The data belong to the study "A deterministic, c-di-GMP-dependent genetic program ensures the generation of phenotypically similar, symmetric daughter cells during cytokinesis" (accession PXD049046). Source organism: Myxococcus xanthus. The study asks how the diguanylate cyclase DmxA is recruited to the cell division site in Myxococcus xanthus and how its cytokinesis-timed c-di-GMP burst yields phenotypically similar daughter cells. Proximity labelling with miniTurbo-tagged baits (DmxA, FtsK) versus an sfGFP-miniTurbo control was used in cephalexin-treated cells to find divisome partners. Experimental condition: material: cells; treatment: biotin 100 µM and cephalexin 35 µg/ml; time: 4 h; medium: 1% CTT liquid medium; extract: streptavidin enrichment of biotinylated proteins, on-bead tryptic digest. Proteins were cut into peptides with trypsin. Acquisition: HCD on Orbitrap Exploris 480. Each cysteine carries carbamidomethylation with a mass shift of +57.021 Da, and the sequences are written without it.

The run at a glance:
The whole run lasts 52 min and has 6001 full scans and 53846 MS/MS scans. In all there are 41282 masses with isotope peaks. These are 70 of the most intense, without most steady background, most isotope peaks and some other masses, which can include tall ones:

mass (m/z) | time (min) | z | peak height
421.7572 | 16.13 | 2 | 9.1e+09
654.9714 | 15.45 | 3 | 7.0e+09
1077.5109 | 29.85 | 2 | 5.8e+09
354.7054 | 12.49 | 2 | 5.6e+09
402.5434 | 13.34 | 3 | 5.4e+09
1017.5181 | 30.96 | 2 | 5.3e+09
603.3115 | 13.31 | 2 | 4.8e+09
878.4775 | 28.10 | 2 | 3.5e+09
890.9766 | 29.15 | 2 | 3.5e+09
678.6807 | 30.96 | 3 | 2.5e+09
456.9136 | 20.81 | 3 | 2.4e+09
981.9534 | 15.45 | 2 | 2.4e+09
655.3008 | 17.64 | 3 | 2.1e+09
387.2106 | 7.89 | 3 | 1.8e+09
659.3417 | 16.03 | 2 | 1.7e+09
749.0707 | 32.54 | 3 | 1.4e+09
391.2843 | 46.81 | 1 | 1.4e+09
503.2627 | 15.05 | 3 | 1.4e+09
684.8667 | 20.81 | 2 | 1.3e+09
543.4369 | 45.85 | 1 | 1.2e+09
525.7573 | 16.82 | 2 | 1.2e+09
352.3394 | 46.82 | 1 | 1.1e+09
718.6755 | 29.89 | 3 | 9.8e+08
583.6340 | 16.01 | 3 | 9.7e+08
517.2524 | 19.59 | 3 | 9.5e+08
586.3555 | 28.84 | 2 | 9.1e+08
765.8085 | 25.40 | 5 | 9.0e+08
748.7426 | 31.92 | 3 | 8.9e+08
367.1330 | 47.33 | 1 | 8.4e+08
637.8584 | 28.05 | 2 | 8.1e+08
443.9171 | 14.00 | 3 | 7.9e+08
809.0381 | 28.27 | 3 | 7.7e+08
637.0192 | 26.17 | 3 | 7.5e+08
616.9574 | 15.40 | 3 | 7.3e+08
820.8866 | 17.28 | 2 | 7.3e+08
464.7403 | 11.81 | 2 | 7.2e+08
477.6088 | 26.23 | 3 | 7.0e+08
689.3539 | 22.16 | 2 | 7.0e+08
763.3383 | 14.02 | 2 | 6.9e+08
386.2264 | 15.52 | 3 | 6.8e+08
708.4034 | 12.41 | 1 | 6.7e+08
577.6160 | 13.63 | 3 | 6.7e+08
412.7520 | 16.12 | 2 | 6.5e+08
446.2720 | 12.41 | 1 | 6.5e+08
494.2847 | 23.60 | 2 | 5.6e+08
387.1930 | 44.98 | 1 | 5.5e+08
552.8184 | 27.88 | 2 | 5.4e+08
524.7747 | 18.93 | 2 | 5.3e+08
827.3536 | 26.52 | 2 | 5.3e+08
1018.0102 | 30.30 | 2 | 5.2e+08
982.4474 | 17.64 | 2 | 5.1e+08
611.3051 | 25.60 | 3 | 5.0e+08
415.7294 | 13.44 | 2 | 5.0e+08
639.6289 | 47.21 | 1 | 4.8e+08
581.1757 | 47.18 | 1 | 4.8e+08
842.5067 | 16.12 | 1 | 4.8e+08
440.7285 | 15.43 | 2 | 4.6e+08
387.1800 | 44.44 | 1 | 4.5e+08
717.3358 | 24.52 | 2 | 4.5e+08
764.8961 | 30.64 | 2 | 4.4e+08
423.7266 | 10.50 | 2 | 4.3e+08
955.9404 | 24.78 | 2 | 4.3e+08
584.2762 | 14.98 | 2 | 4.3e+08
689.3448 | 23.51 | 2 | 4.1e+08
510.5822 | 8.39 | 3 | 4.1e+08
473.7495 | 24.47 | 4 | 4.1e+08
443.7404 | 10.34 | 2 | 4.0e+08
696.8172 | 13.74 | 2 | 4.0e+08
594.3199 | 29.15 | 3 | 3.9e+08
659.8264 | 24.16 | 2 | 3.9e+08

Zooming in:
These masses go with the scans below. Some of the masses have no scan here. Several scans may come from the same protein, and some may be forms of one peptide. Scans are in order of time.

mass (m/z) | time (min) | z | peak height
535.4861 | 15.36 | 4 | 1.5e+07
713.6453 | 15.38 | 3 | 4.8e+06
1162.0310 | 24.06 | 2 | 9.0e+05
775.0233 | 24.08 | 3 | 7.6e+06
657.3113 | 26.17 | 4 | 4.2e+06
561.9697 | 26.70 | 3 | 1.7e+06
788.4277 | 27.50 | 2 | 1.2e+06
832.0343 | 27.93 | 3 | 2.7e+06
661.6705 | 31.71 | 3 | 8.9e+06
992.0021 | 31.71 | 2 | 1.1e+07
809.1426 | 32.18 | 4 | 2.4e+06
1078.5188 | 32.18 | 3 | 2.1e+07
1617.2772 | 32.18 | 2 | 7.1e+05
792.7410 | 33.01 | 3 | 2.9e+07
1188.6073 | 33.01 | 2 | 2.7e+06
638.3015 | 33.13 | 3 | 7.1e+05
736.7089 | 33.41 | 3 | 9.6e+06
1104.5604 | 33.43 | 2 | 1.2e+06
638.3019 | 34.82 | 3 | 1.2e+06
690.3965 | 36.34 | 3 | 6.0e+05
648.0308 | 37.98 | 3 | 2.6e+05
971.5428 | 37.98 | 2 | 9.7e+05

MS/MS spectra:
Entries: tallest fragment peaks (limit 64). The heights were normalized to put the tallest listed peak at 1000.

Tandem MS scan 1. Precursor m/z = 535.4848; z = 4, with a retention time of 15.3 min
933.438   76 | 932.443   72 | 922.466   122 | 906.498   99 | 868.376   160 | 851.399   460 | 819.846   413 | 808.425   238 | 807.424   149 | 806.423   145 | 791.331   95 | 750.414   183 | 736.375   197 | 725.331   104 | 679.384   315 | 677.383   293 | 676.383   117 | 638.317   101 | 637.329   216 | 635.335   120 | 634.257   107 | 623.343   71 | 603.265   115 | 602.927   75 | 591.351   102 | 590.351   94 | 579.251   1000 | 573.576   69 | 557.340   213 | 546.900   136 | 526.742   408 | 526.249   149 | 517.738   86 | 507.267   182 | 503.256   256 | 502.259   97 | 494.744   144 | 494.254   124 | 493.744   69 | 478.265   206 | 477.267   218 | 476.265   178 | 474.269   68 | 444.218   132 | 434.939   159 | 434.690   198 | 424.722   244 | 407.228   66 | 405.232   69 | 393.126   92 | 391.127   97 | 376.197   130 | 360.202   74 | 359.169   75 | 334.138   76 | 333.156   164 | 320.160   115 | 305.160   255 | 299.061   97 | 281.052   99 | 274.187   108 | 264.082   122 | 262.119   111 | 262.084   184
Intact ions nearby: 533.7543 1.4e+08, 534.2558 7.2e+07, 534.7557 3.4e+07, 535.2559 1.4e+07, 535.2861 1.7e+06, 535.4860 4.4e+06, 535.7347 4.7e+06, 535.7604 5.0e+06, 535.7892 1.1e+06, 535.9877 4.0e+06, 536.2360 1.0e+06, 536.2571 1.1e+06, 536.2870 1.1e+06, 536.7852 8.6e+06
Match: AGGFAPGGGSLHNCMSGHGPDR
Reliability: probable
From: Homogentisate 1,2-dioxygenase (hmgA, Q1D8L9)
Matched peaks: 444.22 -> y_4, 725.33 -> y_7, 634.26 -> y_11++, 791.33 -> y_15++, 819.85 -> y_16++, 546.90 -> y_16+++, 868.38 -> y_17++, 579.25 -> y_17+++, 602.93 -> y_18+++, 333.16 -> b_4, 305.16 -> a_4, 262.12 -> internal-GGF, 603.27 -> y_18+++ 13C
Probable second peptide in the scan: YGVIYAGAQK [z=2] - 320.16 -> b_3, 474.27 -> y_5, 637.33 -> y_6, 750.41 -> y_7, 906.50 -> y_9

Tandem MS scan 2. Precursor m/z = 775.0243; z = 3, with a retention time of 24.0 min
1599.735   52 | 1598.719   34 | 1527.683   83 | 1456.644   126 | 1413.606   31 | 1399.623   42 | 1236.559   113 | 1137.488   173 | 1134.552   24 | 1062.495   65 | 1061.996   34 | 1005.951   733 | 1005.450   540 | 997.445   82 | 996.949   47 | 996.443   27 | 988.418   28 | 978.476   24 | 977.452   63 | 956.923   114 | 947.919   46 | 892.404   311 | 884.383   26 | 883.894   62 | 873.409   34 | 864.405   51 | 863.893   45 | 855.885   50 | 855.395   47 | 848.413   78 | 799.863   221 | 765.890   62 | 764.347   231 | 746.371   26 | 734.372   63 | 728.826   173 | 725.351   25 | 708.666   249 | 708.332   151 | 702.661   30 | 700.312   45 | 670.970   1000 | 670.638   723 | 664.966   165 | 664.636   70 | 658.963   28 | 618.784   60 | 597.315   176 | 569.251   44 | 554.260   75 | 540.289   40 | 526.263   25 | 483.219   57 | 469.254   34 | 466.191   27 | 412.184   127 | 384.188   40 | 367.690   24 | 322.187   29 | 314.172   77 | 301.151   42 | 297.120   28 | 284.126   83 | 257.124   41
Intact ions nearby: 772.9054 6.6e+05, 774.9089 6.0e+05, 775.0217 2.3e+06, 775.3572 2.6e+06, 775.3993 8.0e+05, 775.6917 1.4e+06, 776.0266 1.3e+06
Match: AELPEGQAAGYVCENHGAFFR
Reliability: secure
From: Homogentisate 1,2-dioxygenase (hmgA, Q1D8L9)
Matched peaks: 322.19 -> y_2, 469.25 -> y_3, 540.29 -> y_4, 597.32 -> y_5, 734.37 -> y_6, 367.69 -> y_6++, 848.41 -> y_7, 977.45 -> y_8, 1137.49 -> y_9, 569.25 -> y_9++, 1236.56 -> y_10, 618.78 -> y_10++, 1399.62 -> y_11, 700.31 -> y_11++, 1456.64 -> y_12, 728.83 -> y_12++, 1527.68 -> y_13, 764.35 -> y_13++, 1598.72 -> y_14, 799.86 -> y_14++, 956.92 -> y_17++, 1005.45 -> y_18++, 670.64 -> y_18+++, 1062.00 -> y_19++, 708.33 -> y_19+++, 314.17 -> b_3, 725.35 -> b_7, 883.89 -> y_16-NH3++, 947.92 -> y_17-H2O++, 996.44 -> y_18-H2O++, 996.95 -> y_18-NH3++, 257.12 -> internal-GQA, 284.13 -> internal-PEG, 412.18 -> internal-PEGQ, 483.22 -> internal-PEGQA, 554.26 -> internal-PEGQAA, 670.97 -> y_18+++ 13C, 708.67 -> y_19+++ 13C, 997.45 -> y_18-NH3++ 13C, 1005.95 -> y_18++ 13C, 1062.50 -> y_19++ 13C, 1599.74 -> y_14 13C

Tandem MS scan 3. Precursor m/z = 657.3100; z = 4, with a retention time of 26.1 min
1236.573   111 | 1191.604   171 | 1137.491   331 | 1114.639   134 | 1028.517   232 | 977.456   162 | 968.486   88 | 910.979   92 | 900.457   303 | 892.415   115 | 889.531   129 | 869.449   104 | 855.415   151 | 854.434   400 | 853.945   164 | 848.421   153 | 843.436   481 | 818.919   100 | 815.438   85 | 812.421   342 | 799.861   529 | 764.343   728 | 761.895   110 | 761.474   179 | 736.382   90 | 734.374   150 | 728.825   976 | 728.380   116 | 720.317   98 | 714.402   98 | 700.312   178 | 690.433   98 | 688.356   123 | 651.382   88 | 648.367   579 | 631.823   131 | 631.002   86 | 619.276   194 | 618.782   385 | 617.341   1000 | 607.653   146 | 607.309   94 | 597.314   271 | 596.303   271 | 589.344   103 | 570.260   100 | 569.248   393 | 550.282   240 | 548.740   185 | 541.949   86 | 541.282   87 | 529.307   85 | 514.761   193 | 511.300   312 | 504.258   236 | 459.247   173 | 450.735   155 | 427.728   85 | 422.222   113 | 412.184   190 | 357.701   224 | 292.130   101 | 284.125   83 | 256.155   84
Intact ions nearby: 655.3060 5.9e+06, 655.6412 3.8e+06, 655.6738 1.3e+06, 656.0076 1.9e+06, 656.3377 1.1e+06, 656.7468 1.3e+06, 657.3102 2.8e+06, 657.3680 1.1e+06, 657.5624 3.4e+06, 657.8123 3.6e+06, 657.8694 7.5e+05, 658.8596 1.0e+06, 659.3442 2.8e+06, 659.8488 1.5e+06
Against scan 2, this peptide measures about 303.16 Da heavier. Recurring here: scan 2's y_8, y_9, y_9++, y_10++, y_11++, y_12++, y_13++ and y_14++. Shifted by that mass: scan 2's b_3 to 617.34 (b_5 here), b_7 to 1028.52 (b_9 here).
Match: FRAELPEGQAAGYVCENHGAFFR
Reliability: secure
From: Homogentisate 1,2-dioxygenase (hmgA, Q1D8L9)
Matched peaks: 597.31 -> y_5, 734.37 -> y_6, 848.42 -> y_7, 977.46 -> y_8, 1137.49 -> y_9, 569.25 -> y_9++, 618.78 -> y_10++, 700.31 -> y_11++, 728.83 -> y_12++, 764.34 -> y_13++, 799.86 -> y_14++, 504.26 -> b_4, 617.34 -> b_5, 714.40 -> b_6, 357.70 -> b_6++, 843.44 -> b_7, 422.22 -> b_7++, 900.46 -> b_8, 450.74 -> b_8++, 1028.52 -> b_9, 514.76 -> b_9++, 550.28 -> b_10++, 720.32 -> y_12-NH3++, 589.34 -> a_5, 815.44 -> a_7, 284.13 -> internal-PEG, 292.13 -> internal-AGY, 412.18 -> internal-PEGQ

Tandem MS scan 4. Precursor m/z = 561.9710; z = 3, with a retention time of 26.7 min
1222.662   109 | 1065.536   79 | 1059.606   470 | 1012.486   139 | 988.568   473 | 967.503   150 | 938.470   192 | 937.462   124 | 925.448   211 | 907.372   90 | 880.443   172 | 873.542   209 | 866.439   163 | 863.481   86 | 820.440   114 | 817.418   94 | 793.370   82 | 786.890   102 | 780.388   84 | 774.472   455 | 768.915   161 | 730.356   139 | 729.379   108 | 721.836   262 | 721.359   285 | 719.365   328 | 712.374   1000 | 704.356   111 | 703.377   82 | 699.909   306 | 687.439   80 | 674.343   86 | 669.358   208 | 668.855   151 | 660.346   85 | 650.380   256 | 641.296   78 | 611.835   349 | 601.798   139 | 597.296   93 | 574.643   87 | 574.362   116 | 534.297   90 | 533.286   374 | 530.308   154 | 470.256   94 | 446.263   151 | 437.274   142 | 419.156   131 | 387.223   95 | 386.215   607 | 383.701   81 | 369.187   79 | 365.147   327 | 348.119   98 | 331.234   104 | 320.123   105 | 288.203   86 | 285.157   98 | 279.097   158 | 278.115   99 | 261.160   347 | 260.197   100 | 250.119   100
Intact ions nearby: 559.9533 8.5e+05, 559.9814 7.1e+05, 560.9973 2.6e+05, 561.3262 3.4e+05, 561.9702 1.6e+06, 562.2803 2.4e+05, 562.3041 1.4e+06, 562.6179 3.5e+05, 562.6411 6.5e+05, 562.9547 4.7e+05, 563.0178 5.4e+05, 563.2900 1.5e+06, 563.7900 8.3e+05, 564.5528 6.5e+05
Match: FLSNYADVSLKDAIK
Reliability: secure
From: Multidrug efflux RND transporter permease subunit (HNV28_21870, A0A7Y4IKG0)
Matched peaks: 260.20 -> y_2, 331.23 -> y_3, 446.26 -> y_4, 574.36 -> y_5, 687.44 -> y_6, 774.47 -> y_7, 873.54 -> y_8, 437.27 -> y_8++, 988.57 -> y_9, 1059.61 -> y_10, 530.31 -> y_10++, 1222.66 -> y_11, 611.84 -> y_11++, 668.86 -> y_12++, 712.37 -> y_13++, 768.92 -> y_14++, 261.16 -> b_2, 660.35 -> y_12-NH3++, 703.38 -> y_13-H2O++, 250.12 -> internal-NY-CO, 278.12 -> internal-NY, 365.15 -> internal-SNY, 669.36 -> y_12++ 13C

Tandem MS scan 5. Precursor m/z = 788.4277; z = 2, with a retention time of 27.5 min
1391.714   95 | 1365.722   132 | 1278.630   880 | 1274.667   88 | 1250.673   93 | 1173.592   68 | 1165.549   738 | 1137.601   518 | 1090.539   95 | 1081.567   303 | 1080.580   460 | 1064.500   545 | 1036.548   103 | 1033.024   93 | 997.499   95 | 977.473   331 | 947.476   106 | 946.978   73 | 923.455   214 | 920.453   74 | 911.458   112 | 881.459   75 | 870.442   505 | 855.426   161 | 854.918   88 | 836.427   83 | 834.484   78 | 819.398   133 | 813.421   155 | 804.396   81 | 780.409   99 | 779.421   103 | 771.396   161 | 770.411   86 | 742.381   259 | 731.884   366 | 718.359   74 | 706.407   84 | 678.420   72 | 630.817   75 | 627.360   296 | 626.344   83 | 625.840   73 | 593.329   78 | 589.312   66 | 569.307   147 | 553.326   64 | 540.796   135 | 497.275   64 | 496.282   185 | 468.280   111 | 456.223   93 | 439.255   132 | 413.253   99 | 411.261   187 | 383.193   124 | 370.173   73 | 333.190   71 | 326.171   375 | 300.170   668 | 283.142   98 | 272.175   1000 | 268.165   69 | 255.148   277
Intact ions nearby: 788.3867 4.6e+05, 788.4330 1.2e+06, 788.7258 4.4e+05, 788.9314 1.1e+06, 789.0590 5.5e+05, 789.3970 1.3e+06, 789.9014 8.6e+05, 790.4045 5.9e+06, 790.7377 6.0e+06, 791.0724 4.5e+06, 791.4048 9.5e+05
Match: LPDLGPIGAN[+0.9840]GLANPR
Reliability: probable
Alternatives: LPDLGPIGANGLAN[+0.9840]PR [outside chance]
Positional isomers that this scan does not fully resolve.
From: Homogentisate 1,2-dioxygenase (hmgA, Q1D8L9)
Matched peaks, taking the likeliest candidate: 272.18 -> y_2, 627.36 -> y_6, 742.38 -> y_7, 813.42 -> y_8, 870.44 -> y_9, 1080.58 -> y_11, 540.80 -> y_11++, 1137.60 -> y_12, 569.31 -> y_12++, 1250.67 -> y_13, 625.84 -> y_13++, 1365.72 -> y_14, 731.88 -> y_15++, 326.17 -> b_3, 439.26 -> b_4, 496.28 -> b_5, 593.33 -> b_6, 706.41 -> b_7, 834.48 -> b_9, 255.15 -> y_2-NH3, 1173.59 -> b_13-NH3, 411.26 -> a_4, 468.28 -> a_5, 678.42 -> a_7, 779.42 -> p-H2O++, 268.17 -> internal-LGP, 283.14 -> internal-ANP, 383.19 -> internal-PDLG, 626.34 -> y_13++ 13C

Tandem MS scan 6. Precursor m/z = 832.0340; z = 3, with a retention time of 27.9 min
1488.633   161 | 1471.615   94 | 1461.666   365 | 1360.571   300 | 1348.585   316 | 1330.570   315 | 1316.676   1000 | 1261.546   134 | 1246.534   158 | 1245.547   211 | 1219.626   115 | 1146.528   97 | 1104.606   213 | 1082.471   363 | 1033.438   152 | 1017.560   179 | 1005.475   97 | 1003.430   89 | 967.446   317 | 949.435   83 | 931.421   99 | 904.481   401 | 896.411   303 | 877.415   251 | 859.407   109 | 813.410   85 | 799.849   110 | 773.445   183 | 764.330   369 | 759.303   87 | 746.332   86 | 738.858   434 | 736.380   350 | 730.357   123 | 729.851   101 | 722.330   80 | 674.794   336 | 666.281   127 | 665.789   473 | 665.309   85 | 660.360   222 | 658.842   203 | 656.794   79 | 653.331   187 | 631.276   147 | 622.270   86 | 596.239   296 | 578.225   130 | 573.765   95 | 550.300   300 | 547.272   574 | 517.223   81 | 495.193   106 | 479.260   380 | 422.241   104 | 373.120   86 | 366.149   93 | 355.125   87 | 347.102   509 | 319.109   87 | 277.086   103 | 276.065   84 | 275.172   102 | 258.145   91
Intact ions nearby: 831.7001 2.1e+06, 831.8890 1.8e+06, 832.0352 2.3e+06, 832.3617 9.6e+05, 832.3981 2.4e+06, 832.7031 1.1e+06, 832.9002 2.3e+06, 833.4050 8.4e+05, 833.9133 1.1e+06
Match: FAM[+15.9949]ETPALQQDYDACWAGFQK selected as M+1
Reliability: secure
From: Homogentisate 1,2-dioxygenase (hmgA, Q1D8L9)
Matched peaks: 275.17 -> y_2, 422.24 -> y_3, 479.26 -> y_4, 550.30 -> y_5, 736.38 -> y_6, 896.41 -> y_7, 967.45 -> y_8, 1082.47 -> y_9, 1245.55 -> y_10, 1360.57 -> y_11, 1488.63 -> y_12, 949.44 -> y_16++, 366.15 -> b_3, 495.19 -> b_4, 596.24 -> b_5, 764.33 -> b_7, 877.42 -> b_8, 1005.48 -> b_9, 258.15 -> y_2-NH3, 1471.62 -> y_12-NH3, 799.85 -> y_13-H2O++, 578.23 -> b_5-H2O, 859.41 -> b_8-H2O, 347.10 -> internal-DAC, 653.33 -> internal-PALQQD

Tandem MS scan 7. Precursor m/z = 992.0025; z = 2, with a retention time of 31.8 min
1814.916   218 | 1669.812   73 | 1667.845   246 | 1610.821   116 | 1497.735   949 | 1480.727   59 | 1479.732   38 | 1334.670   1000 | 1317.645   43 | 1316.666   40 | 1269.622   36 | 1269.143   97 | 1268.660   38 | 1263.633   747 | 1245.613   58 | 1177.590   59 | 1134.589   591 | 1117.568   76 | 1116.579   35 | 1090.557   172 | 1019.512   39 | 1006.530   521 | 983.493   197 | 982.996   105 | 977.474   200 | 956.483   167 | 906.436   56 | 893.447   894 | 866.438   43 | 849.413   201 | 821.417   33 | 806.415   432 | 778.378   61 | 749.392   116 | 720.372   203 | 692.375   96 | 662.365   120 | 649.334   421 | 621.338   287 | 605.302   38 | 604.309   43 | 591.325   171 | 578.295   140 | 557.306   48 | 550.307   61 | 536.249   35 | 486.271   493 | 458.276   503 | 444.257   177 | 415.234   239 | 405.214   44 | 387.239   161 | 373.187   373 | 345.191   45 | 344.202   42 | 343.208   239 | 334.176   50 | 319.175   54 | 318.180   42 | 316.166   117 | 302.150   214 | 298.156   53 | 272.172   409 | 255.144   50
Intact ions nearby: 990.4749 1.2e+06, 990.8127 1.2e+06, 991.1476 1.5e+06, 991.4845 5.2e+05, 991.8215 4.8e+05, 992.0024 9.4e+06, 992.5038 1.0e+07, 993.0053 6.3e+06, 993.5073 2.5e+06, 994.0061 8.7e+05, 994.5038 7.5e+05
Match: APFGLYAEQLSGSAFTAPR
Reliability: secure
From: Homogentisate 1,2-dioxygenase (hmgA, Q1D8L9)
Matched peaks: 272.17 -> y_2, 343.21 -> y_3, 444.26 -> y_4, 591.33 -> y_5, 662.37 -> y_6, 749.39 -> y_7, 806.42 -> y_8, 893.45 -> y_9, 1006.53 -> y_10, 1134.59 -> y_11, 1263.63 -> y_12, 1334.67 -> y_13, 1497.74 -> y_14, 1610.82 -> y_15, 1667.85 -> y_16, 1814.92 -> y_17, 956.48 -> y_18++, 316.17 -> b_3, 373.19 -> b_4, 486.27 -> b_5, 649.33 -> b_6, 720.37 -> b_7, 849.41 -> b_8, 977.47 -> b_9, 1090.56 -> b_10, 1177.59 -> b_11, 255.14 -> y_2-NH3, 1116.58 -> y_11-H2O, 1117.57 -> y_11-NH3, 1245.61 -> y_12-H2O, 1316.67 -> y_13-H2O, 1317.65 -> y_13-NH3, 1479.73 -> y_14-H2O, 298.16 -> b_3-H2O, 345.19 -> a_4, 458.28 -> a_5, 621.34 -> a_6, 692.38 -> a_7, 821.42 -> a_8, 983.00 -> p-H2O++, 983.49 -> p-NH3++, 302.15 -> internal-PFG, 318.18 -> internal-FGL, 334.18 -> internal-GLY, 405.21 -> internal-GLYA, 415.23 -> internal-PFGL, 578.30 -> internal-PFGLY, 1480.73 -> y_14-H2O 13C

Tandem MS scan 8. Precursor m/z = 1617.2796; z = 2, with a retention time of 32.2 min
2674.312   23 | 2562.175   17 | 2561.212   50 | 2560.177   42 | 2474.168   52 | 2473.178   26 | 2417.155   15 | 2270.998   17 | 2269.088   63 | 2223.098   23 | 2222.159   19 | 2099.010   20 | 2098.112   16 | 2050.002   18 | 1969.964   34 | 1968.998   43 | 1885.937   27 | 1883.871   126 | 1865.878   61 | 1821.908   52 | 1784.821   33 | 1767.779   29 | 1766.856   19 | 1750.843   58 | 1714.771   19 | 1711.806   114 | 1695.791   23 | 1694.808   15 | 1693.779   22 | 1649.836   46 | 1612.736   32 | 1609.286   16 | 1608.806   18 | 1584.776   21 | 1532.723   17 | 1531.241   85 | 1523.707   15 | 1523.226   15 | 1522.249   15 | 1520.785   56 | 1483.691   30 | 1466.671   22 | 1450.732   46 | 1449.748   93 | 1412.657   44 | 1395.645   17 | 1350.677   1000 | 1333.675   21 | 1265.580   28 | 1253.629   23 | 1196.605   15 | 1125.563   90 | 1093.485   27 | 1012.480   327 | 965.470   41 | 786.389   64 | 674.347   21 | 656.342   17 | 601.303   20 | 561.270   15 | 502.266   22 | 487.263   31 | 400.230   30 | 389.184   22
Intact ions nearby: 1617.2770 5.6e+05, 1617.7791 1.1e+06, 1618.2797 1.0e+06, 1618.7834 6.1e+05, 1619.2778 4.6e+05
Match: TAPGAYLSGFGNEFATEAVPGALPEGQNSPQR
Reliability: secure
From: Homogentisate 1,2-dioxygenase (hmgA, Q1D8L9)
Matched peaks: 400.23 -> y_3, 487.26 -> y_4, 601.30 -> y_5, 786.39 -> y_7, 1012.48 -> y_9, 1125.56 -> y_10, 1196.61 -> y_11, 1253.63 -> y_12, 1350.68 -> y_13, 1449.75 -> y_14, 1520.79 -> y_15, 1649.84 -> y_16, 1821.91 -> y_18, 1969.00 -> y_19, 2269.09 -> y_22, 2473.18 -> y_24, 2560.18 -> y_25, 1531.24 -> y_30++, 561.27 -> b_6, 674.35 -> b_7, 965.47 -> b_10, 1265.58 -> b_13, 1412.66 -> b_14, 1483.69 -> b_15, 1784.82 -> b_18, 1883.87 -> b_19, 1333.68 -> y_13-NH3, 1522.25 -> y_30-H2O++, 656.34 -> b_7-H2O, 1395.65 -> b_14-NH3, 1466.67 -> b_15-NH3, 1695.79 -> b_17-H2O, 1767.78 -> b_18-NH3, 1865.88 -> b_19-H2O, 389.18 -> internal-PGAY, 502.27 -> internal-PGAYL, 2474.17 -> y_24 13C

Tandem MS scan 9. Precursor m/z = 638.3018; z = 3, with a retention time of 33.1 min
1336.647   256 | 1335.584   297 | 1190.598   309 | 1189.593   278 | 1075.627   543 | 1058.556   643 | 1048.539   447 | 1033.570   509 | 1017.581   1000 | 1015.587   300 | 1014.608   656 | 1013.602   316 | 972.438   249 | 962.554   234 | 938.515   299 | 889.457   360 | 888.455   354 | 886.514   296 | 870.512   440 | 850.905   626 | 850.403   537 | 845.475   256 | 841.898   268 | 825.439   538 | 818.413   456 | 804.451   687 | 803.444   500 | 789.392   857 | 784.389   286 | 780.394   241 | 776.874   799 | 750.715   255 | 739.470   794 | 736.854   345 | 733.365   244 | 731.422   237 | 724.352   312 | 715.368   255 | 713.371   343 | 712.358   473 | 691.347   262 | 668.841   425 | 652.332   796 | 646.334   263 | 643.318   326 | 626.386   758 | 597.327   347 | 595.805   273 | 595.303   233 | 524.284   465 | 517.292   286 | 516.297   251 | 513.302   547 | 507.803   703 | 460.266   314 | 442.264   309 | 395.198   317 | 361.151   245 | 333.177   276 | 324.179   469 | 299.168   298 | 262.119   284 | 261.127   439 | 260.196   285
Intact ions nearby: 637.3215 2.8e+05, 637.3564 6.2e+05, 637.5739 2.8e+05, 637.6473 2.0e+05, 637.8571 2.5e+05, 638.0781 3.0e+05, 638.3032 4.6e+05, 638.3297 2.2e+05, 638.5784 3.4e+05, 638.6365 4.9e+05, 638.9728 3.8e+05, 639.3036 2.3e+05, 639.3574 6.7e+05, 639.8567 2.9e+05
Match: NVM[+15.9949]SEFMGLVHGVYDAK
Reliability: secure
From: Homogentisate 1,2-dioxygenase (hmgA, Q1D8L9)
Matched peaks: 333.18 -> y_3, 595.30 -> y_5, 652.33 -> y_6, 789.39 -> y_7, 395.20 -> y_7++, 888.46 -> y_8, 1058.56 -> y_10, 1189.59 -> y_11, 1336.65 -> y_12, 668.84 -> y_12++, 733.37 -> y_13++, 776.87 -> y_14++, 850.40 -> y_15++, 361.15 -> b_3, 724.35 -> y_13-H2O++, 841.90 -> y_15-NH3++, 850.91 -> y_15++ 13C, 889.46 -> y_8 13C, 1190.60 -> y_11 13C

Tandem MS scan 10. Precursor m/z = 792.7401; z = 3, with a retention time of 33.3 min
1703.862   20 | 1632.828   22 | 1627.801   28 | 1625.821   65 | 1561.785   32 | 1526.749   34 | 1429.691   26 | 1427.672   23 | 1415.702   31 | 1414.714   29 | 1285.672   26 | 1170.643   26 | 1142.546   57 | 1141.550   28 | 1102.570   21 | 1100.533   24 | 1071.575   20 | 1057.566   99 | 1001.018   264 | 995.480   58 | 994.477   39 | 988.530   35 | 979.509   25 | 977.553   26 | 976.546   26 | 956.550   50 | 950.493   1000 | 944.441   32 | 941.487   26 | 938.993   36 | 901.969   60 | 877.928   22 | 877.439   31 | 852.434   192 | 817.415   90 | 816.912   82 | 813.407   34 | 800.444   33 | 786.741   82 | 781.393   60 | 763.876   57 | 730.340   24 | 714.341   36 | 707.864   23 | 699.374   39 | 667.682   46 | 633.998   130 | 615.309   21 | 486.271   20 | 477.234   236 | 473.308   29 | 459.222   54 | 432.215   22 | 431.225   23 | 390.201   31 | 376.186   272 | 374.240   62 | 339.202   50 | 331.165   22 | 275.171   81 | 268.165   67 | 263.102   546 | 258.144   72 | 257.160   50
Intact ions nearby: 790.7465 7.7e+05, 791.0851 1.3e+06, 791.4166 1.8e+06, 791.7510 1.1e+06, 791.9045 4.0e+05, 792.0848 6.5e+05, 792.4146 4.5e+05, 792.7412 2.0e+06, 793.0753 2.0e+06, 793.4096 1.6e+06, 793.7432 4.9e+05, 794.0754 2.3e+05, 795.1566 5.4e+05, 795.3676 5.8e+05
Match: DFLTPVAAFEDVDRPTEVVQK
Reliability: secure
From: Homogentisate 1,2-dioxygenase (hmgA, Q1D8L9)
Matched peaks: 275.17 -> y_2, 374.24 -> y_3, 473.31 -> y_4, 800.44 -> y_7, 956.55 -> y_8, 1071.58 -> y_9, 1170.64 -> y_10, 1285.67 -> y_11, 1414.71 -> y_12, 707.86 -> y_12++, 1561.79 -> y_13, 781.39 -> y_13++, 1632.83 -> y_14, 816.91 -> y_14++, 1703.86 -> y_15, 852.43 -> y_15++, 901.97 -> y_16++, 950.49 -> y_17++, 1001.02 -> y_18++, 667.68 -> y_18+++, 1057.57 -> y_19++, 263.10 -> b_2, 376.19 -> b_3, 477.23 -> b_4, 257.16 -> y_2-H2O, 258.14 -> y_2-NH3, 941.49 -> y_17-H2O++, 459.22 -> b_4-H2O, 786.74 -> p-H2O+++, 268.17 -> internal-PVA, 339.20 -> internal-PVAA, 486.27 -> internal-PVAAF, 615.31 -> internal-PVAAFE, 817.42 -> y_14++ 13C

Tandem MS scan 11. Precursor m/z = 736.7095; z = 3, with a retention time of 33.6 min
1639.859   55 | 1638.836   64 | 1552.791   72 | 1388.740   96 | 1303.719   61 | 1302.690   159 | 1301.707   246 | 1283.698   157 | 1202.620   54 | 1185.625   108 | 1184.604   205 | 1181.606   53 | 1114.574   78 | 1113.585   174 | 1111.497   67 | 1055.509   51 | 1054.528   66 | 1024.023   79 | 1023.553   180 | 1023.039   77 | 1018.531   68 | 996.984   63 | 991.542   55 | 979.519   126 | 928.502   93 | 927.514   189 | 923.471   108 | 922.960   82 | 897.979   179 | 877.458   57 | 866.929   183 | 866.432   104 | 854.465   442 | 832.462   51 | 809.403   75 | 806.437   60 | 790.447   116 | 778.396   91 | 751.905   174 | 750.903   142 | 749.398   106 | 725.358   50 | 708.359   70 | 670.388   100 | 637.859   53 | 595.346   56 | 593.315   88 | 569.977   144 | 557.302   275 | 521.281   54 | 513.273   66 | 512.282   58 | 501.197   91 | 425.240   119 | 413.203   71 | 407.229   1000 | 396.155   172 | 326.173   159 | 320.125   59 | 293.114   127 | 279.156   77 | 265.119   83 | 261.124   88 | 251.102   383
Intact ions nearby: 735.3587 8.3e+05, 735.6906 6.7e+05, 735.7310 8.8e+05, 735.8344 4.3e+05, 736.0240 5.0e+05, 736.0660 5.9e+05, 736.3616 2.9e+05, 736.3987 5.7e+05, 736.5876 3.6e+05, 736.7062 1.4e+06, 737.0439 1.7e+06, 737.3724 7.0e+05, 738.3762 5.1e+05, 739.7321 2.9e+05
Match: YSYSPLDVVAWHGNLVPYK
Reliability: secure
From: Homogentisate 1,2-dioxygenase (hmgA, Q1D8L9)
Matched peaks: 407.23 -> y_3, 790.45 -> y_7, 927.51 -> y_8, 1113.59 -> y_9, 557.30 -> y_9++, 1184.60 -> y_10, 1283.70 -> y_11, 749.40 -> y_13++, 854.47 -> y_15++, 897.98 -> y_16++, 979.52 -> y_17++, 1023.04 -> y_18++, 251.10 -> b_2, 501.20 -> b_4, 396.16 -> b_3-H2O, 261.12 -> internal-PY, 326.17 -> internal-PLD, 413.20 -> internal-SPLD, 425.24 -> internal-PLDV, 595.35 -> internal-PLDVVA

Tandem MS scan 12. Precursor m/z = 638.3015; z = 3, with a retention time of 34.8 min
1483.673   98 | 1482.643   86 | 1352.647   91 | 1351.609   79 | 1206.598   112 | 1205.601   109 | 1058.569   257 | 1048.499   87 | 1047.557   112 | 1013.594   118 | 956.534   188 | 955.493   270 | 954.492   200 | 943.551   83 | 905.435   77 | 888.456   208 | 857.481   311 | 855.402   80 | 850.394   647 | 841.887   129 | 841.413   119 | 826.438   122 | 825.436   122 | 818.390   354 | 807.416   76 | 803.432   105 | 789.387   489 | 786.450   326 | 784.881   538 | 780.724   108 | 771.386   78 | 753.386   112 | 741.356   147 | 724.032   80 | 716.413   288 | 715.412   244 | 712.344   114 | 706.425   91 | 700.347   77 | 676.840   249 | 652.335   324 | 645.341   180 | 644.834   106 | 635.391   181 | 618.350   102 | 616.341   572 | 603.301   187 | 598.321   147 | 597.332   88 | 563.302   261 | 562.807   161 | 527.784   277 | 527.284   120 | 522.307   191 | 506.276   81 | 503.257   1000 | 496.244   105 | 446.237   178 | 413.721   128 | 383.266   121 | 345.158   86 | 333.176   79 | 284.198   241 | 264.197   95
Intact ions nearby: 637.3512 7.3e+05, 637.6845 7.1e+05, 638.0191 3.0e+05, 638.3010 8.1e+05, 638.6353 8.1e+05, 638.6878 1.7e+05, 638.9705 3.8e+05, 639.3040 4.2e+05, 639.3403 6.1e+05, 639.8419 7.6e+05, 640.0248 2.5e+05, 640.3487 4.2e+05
Same precursor as scan 9, but 2 min later. A modification may sit on another residue here, which would move the fragments between the two sites. Recurring here: that scan's y_3, y_6, y_7, y_8, y_10 and y_15++.
Match: NVMSEFM[+15.9949]GLVHGVYDAK
Reliability: secure
From: Homogentisate 1,2-dioxygenase (hmgA, Q1D8L9)
Matched peaks: 333.18 -> y_3, 496.24 -> y_4, 652.34 -> y_6, 789.39 -> y_7, 888.46 -> y_8, 1058.57 -> y_10, 1205.60 -> y_11, 603.30 -> y_11++, 1352.65 -> y_12, 676.84 -> y_12++, 741.36 -> y_13++, 784.88 -> y_14++, 850.39 -> y_15++, 345.16 -> b_3, 771.39 -> y_7-H2O, 644.83 -> y_12-CH4SO++, 818.39 -> y_15-CH4SO++, 841.89 -> y_15-NH3++, 1206.60 -> y_11 13C
Probable second peptide in the scan: LAVVGEDAAQVAAVLGAAER [z=3] - 284.20 -> b_3, 383.27 -> b_4, 446.24 -> y_4, 503.26 -> y_5, 616.34 -> y_6, 715.41 -> y_7, 786.45 -> y_8, 857.48 -> y_9, 954.49 -> b_10

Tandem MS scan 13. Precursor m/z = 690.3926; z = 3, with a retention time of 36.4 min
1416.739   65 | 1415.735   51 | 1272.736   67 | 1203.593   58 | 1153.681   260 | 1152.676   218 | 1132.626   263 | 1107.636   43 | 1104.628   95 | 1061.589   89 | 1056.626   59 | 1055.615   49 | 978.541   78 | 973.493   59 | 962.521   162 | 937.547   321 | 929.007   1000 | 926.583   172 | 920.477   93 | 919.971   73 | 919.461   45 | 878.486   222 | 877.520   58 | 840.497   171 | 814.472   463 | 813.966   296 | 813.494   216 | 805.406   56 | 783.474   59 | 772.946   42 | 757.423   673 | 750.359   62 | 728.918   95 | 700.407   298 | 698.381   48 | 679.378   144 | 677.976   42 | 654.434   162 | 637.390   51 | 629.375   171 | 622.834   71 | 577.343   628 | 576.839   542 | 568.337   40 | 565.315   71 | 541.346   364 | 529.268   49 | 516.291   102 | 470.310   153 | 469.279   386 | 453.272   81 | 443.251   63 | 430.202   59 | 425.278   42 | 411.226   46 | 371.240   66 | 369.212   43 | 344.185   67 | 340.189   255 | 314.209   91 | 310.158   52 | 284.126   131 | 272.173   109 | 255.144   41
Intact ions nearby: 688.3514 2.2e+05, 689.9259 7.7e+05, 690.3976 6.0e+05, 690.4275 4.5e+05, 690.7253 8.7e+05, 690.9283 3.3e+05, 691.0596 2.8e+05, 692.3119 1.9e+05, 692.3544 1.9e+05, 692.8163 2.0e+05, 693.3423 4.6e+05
Match: LVTELGVLDVAPGEIAVVPR with a sodium ion in place of a proton (+21.982 Da) (unlocalised)
Reliability: probable
From: Homogentisate 1,2-dioxygenase (hmgA, Q1D8L9)
Matched peaks: 272.17 -> y_2, 371.24 -> y_3, 470.31 -> y_4, 541.35 -> y_5, 654.43 -> y_6, 783.47 -> y_7, 840.50 -> y_8, 937.55 -> y_9, 469.28 -> y_9++, 622.83 -> y_12++, 679.38 -> y_13++, 728.92 -> y_14++, 757.42 -> y_15++, 813.97 -> y_16++, 878.49 -> y_17++, 929.01 -> y_18++, 978.54 -> y_19++, 314.21 -> b_3, 443.25 -> b_4, 962.52 -> b_9, 1061.59 -> b_10, 1132.63 -> b_11, 1415.74 -> b_14, 255.14 -> y_2-NH3, 1104.63 -> a_11, 284.13 -> internal-PGE, 344.19 -> internal-TEL, 814.47 -> y_16++ 13C, 1416.74 -> b_14 13C

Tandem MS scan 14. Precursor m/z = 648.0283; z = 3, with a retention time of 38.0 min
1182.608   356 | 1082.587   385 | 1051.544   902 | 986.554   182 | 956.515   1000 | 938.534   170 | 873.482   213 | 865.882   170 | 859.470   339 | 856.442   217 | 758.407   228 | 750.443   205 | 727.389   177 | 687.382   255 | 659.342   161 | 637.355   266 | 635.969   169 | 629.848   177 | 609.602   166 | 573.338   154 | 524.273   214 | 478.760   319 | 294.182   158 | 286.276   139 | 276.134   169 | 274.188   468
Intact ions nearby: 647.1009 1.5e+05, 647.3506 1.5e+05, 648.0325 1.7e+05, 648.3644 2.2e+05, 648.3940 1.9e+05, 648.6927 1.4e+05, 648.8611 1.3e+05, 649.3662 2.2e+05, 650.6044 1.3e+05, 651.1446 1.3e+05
Match: TGVGLGIFQLPTANALDVR
Reliability: probable
From: Multidrug efflux RND transporter permease subunit (HNV28_21870, A0A7Y4IKG0)
Matched peaks: 274.19 -> y_2, 573.34 -> y_5, 687.38 -> y_6, 758.41 -> y_7, 859.47 -> y_8, 956.52 -> y_9, 478.76 -> y_9++, 873.48 -> b_9, 986.55 -> b_10, 856.44 -> b_9-NH3, 276.13 -> internal-FQ
Probable second peptide in the scan: IMDWLITEFK [z=2] - 294.18 -> y_2, 524.27 -> y_4, 637.36 -> y_5, 750.44 -> y_6, 1051.54 -> y_8

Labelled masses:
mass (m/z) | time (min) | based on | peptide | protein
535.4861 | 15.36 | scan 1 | AGGFAPGGGSLHNCMSGHGPDR | hmgA
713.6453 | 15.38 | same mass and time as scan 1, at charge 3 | AGGFAPGGGSLHNCMSGHGPDR | hmgA
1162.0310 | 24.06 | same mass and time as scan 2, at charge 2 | AELPEGQAAGYVCENHGAFFR | hmgA
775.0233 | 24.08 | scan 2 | AELPEGQAAGYVCENHGAFFR | hmgA
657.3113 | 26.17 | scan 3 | FRAELPEGQAAGYVCENHGAFFR | hmgA
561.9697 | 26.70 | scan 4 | FLSNYADVSLKDAIK | Multidrug efflux RND transporter permease subunit (A0A7Y4IKG0)
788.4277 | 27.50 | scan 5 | LPDLGPIGAN[+0.9840]GLANPR (site uncertain) | hmgA
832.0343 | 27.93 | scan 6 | FAM[+15.9949]ETPALQQDYDACWAGFQK selected as M+1 | hmgA
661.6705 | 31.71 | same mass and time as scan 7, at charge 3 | APFGLYAEQLSGSAFTAPR | hmgA
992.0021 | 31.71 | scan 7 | APFGLYAEQLSGSAFTAPR | hmgA
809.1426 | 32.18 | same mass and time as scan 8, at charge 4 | TAPGAYLSGFGNEFATEAVPGALPEGQNSPQR | hmgA
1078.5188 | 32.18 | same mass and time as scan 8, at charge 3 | TAPGAYLSGFGNEFATEAVPGALPEGQNSPQR | hmgA
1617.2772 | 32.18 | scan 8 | TAPGAYLSGFGNEFATEAVPGALPEGQNSPQR | hmgA
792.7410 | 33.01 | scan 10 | DFLTPVAAFEDVDRPTEVVQK | hmgA
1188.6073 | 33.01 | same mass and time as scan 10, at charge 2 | DFLTPVAAFEDVDRPTEVVQK | hmgA
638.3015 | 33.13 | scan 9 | NVM[+15.9949]SEFMGLVHGVYDAK | hmgA
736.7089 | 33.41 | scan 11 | YSYSPLDVVAWHGNLVPYK | hmgA
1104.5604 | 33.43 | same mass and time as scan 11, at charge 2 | YSYSPLDVVAWHGNLVPYK | hmgA
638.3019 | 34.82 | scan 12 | NVMSEFM[+15.9949]GLVHGVYDAK | hmgA
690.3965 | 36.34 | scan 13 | LVTELGVLDVAPGEIAVVPR plus a sodium ion in place of a proton (+21.982 Da), site not determined | hmgA
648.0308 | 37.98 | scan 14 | TGVGLGIFQLPTANALDVR | Multidrug efflux RND transporter permease subunit (A0A7Y4IKG0)
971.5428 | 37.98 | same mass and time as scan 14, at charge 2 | TGVGLGIFQLPTANALDVR | Multidrug efflux RND transporter permease subunit (A0A7Y4IKG0)

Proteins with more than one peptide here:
- Scans 1, 2, 3, 5, 6, 7, 8, 9, 10, 11, 12 and 13: 11 peptides of Homogentisate 1,2-dioxygenase (hmgA, Q1D8L9). These scans cover residues 9-59, 169-188, 192-251, 261-279, 340-378 and 413-433 of its 437 residues.
- Scans 4 and 14: 2 peptides of Multidrug efflux RND transporter permease subunit (HNV28_21870, A0A7Y4IKG0). These scans cover residues 154-168 and 287-305 of its 1048 residues.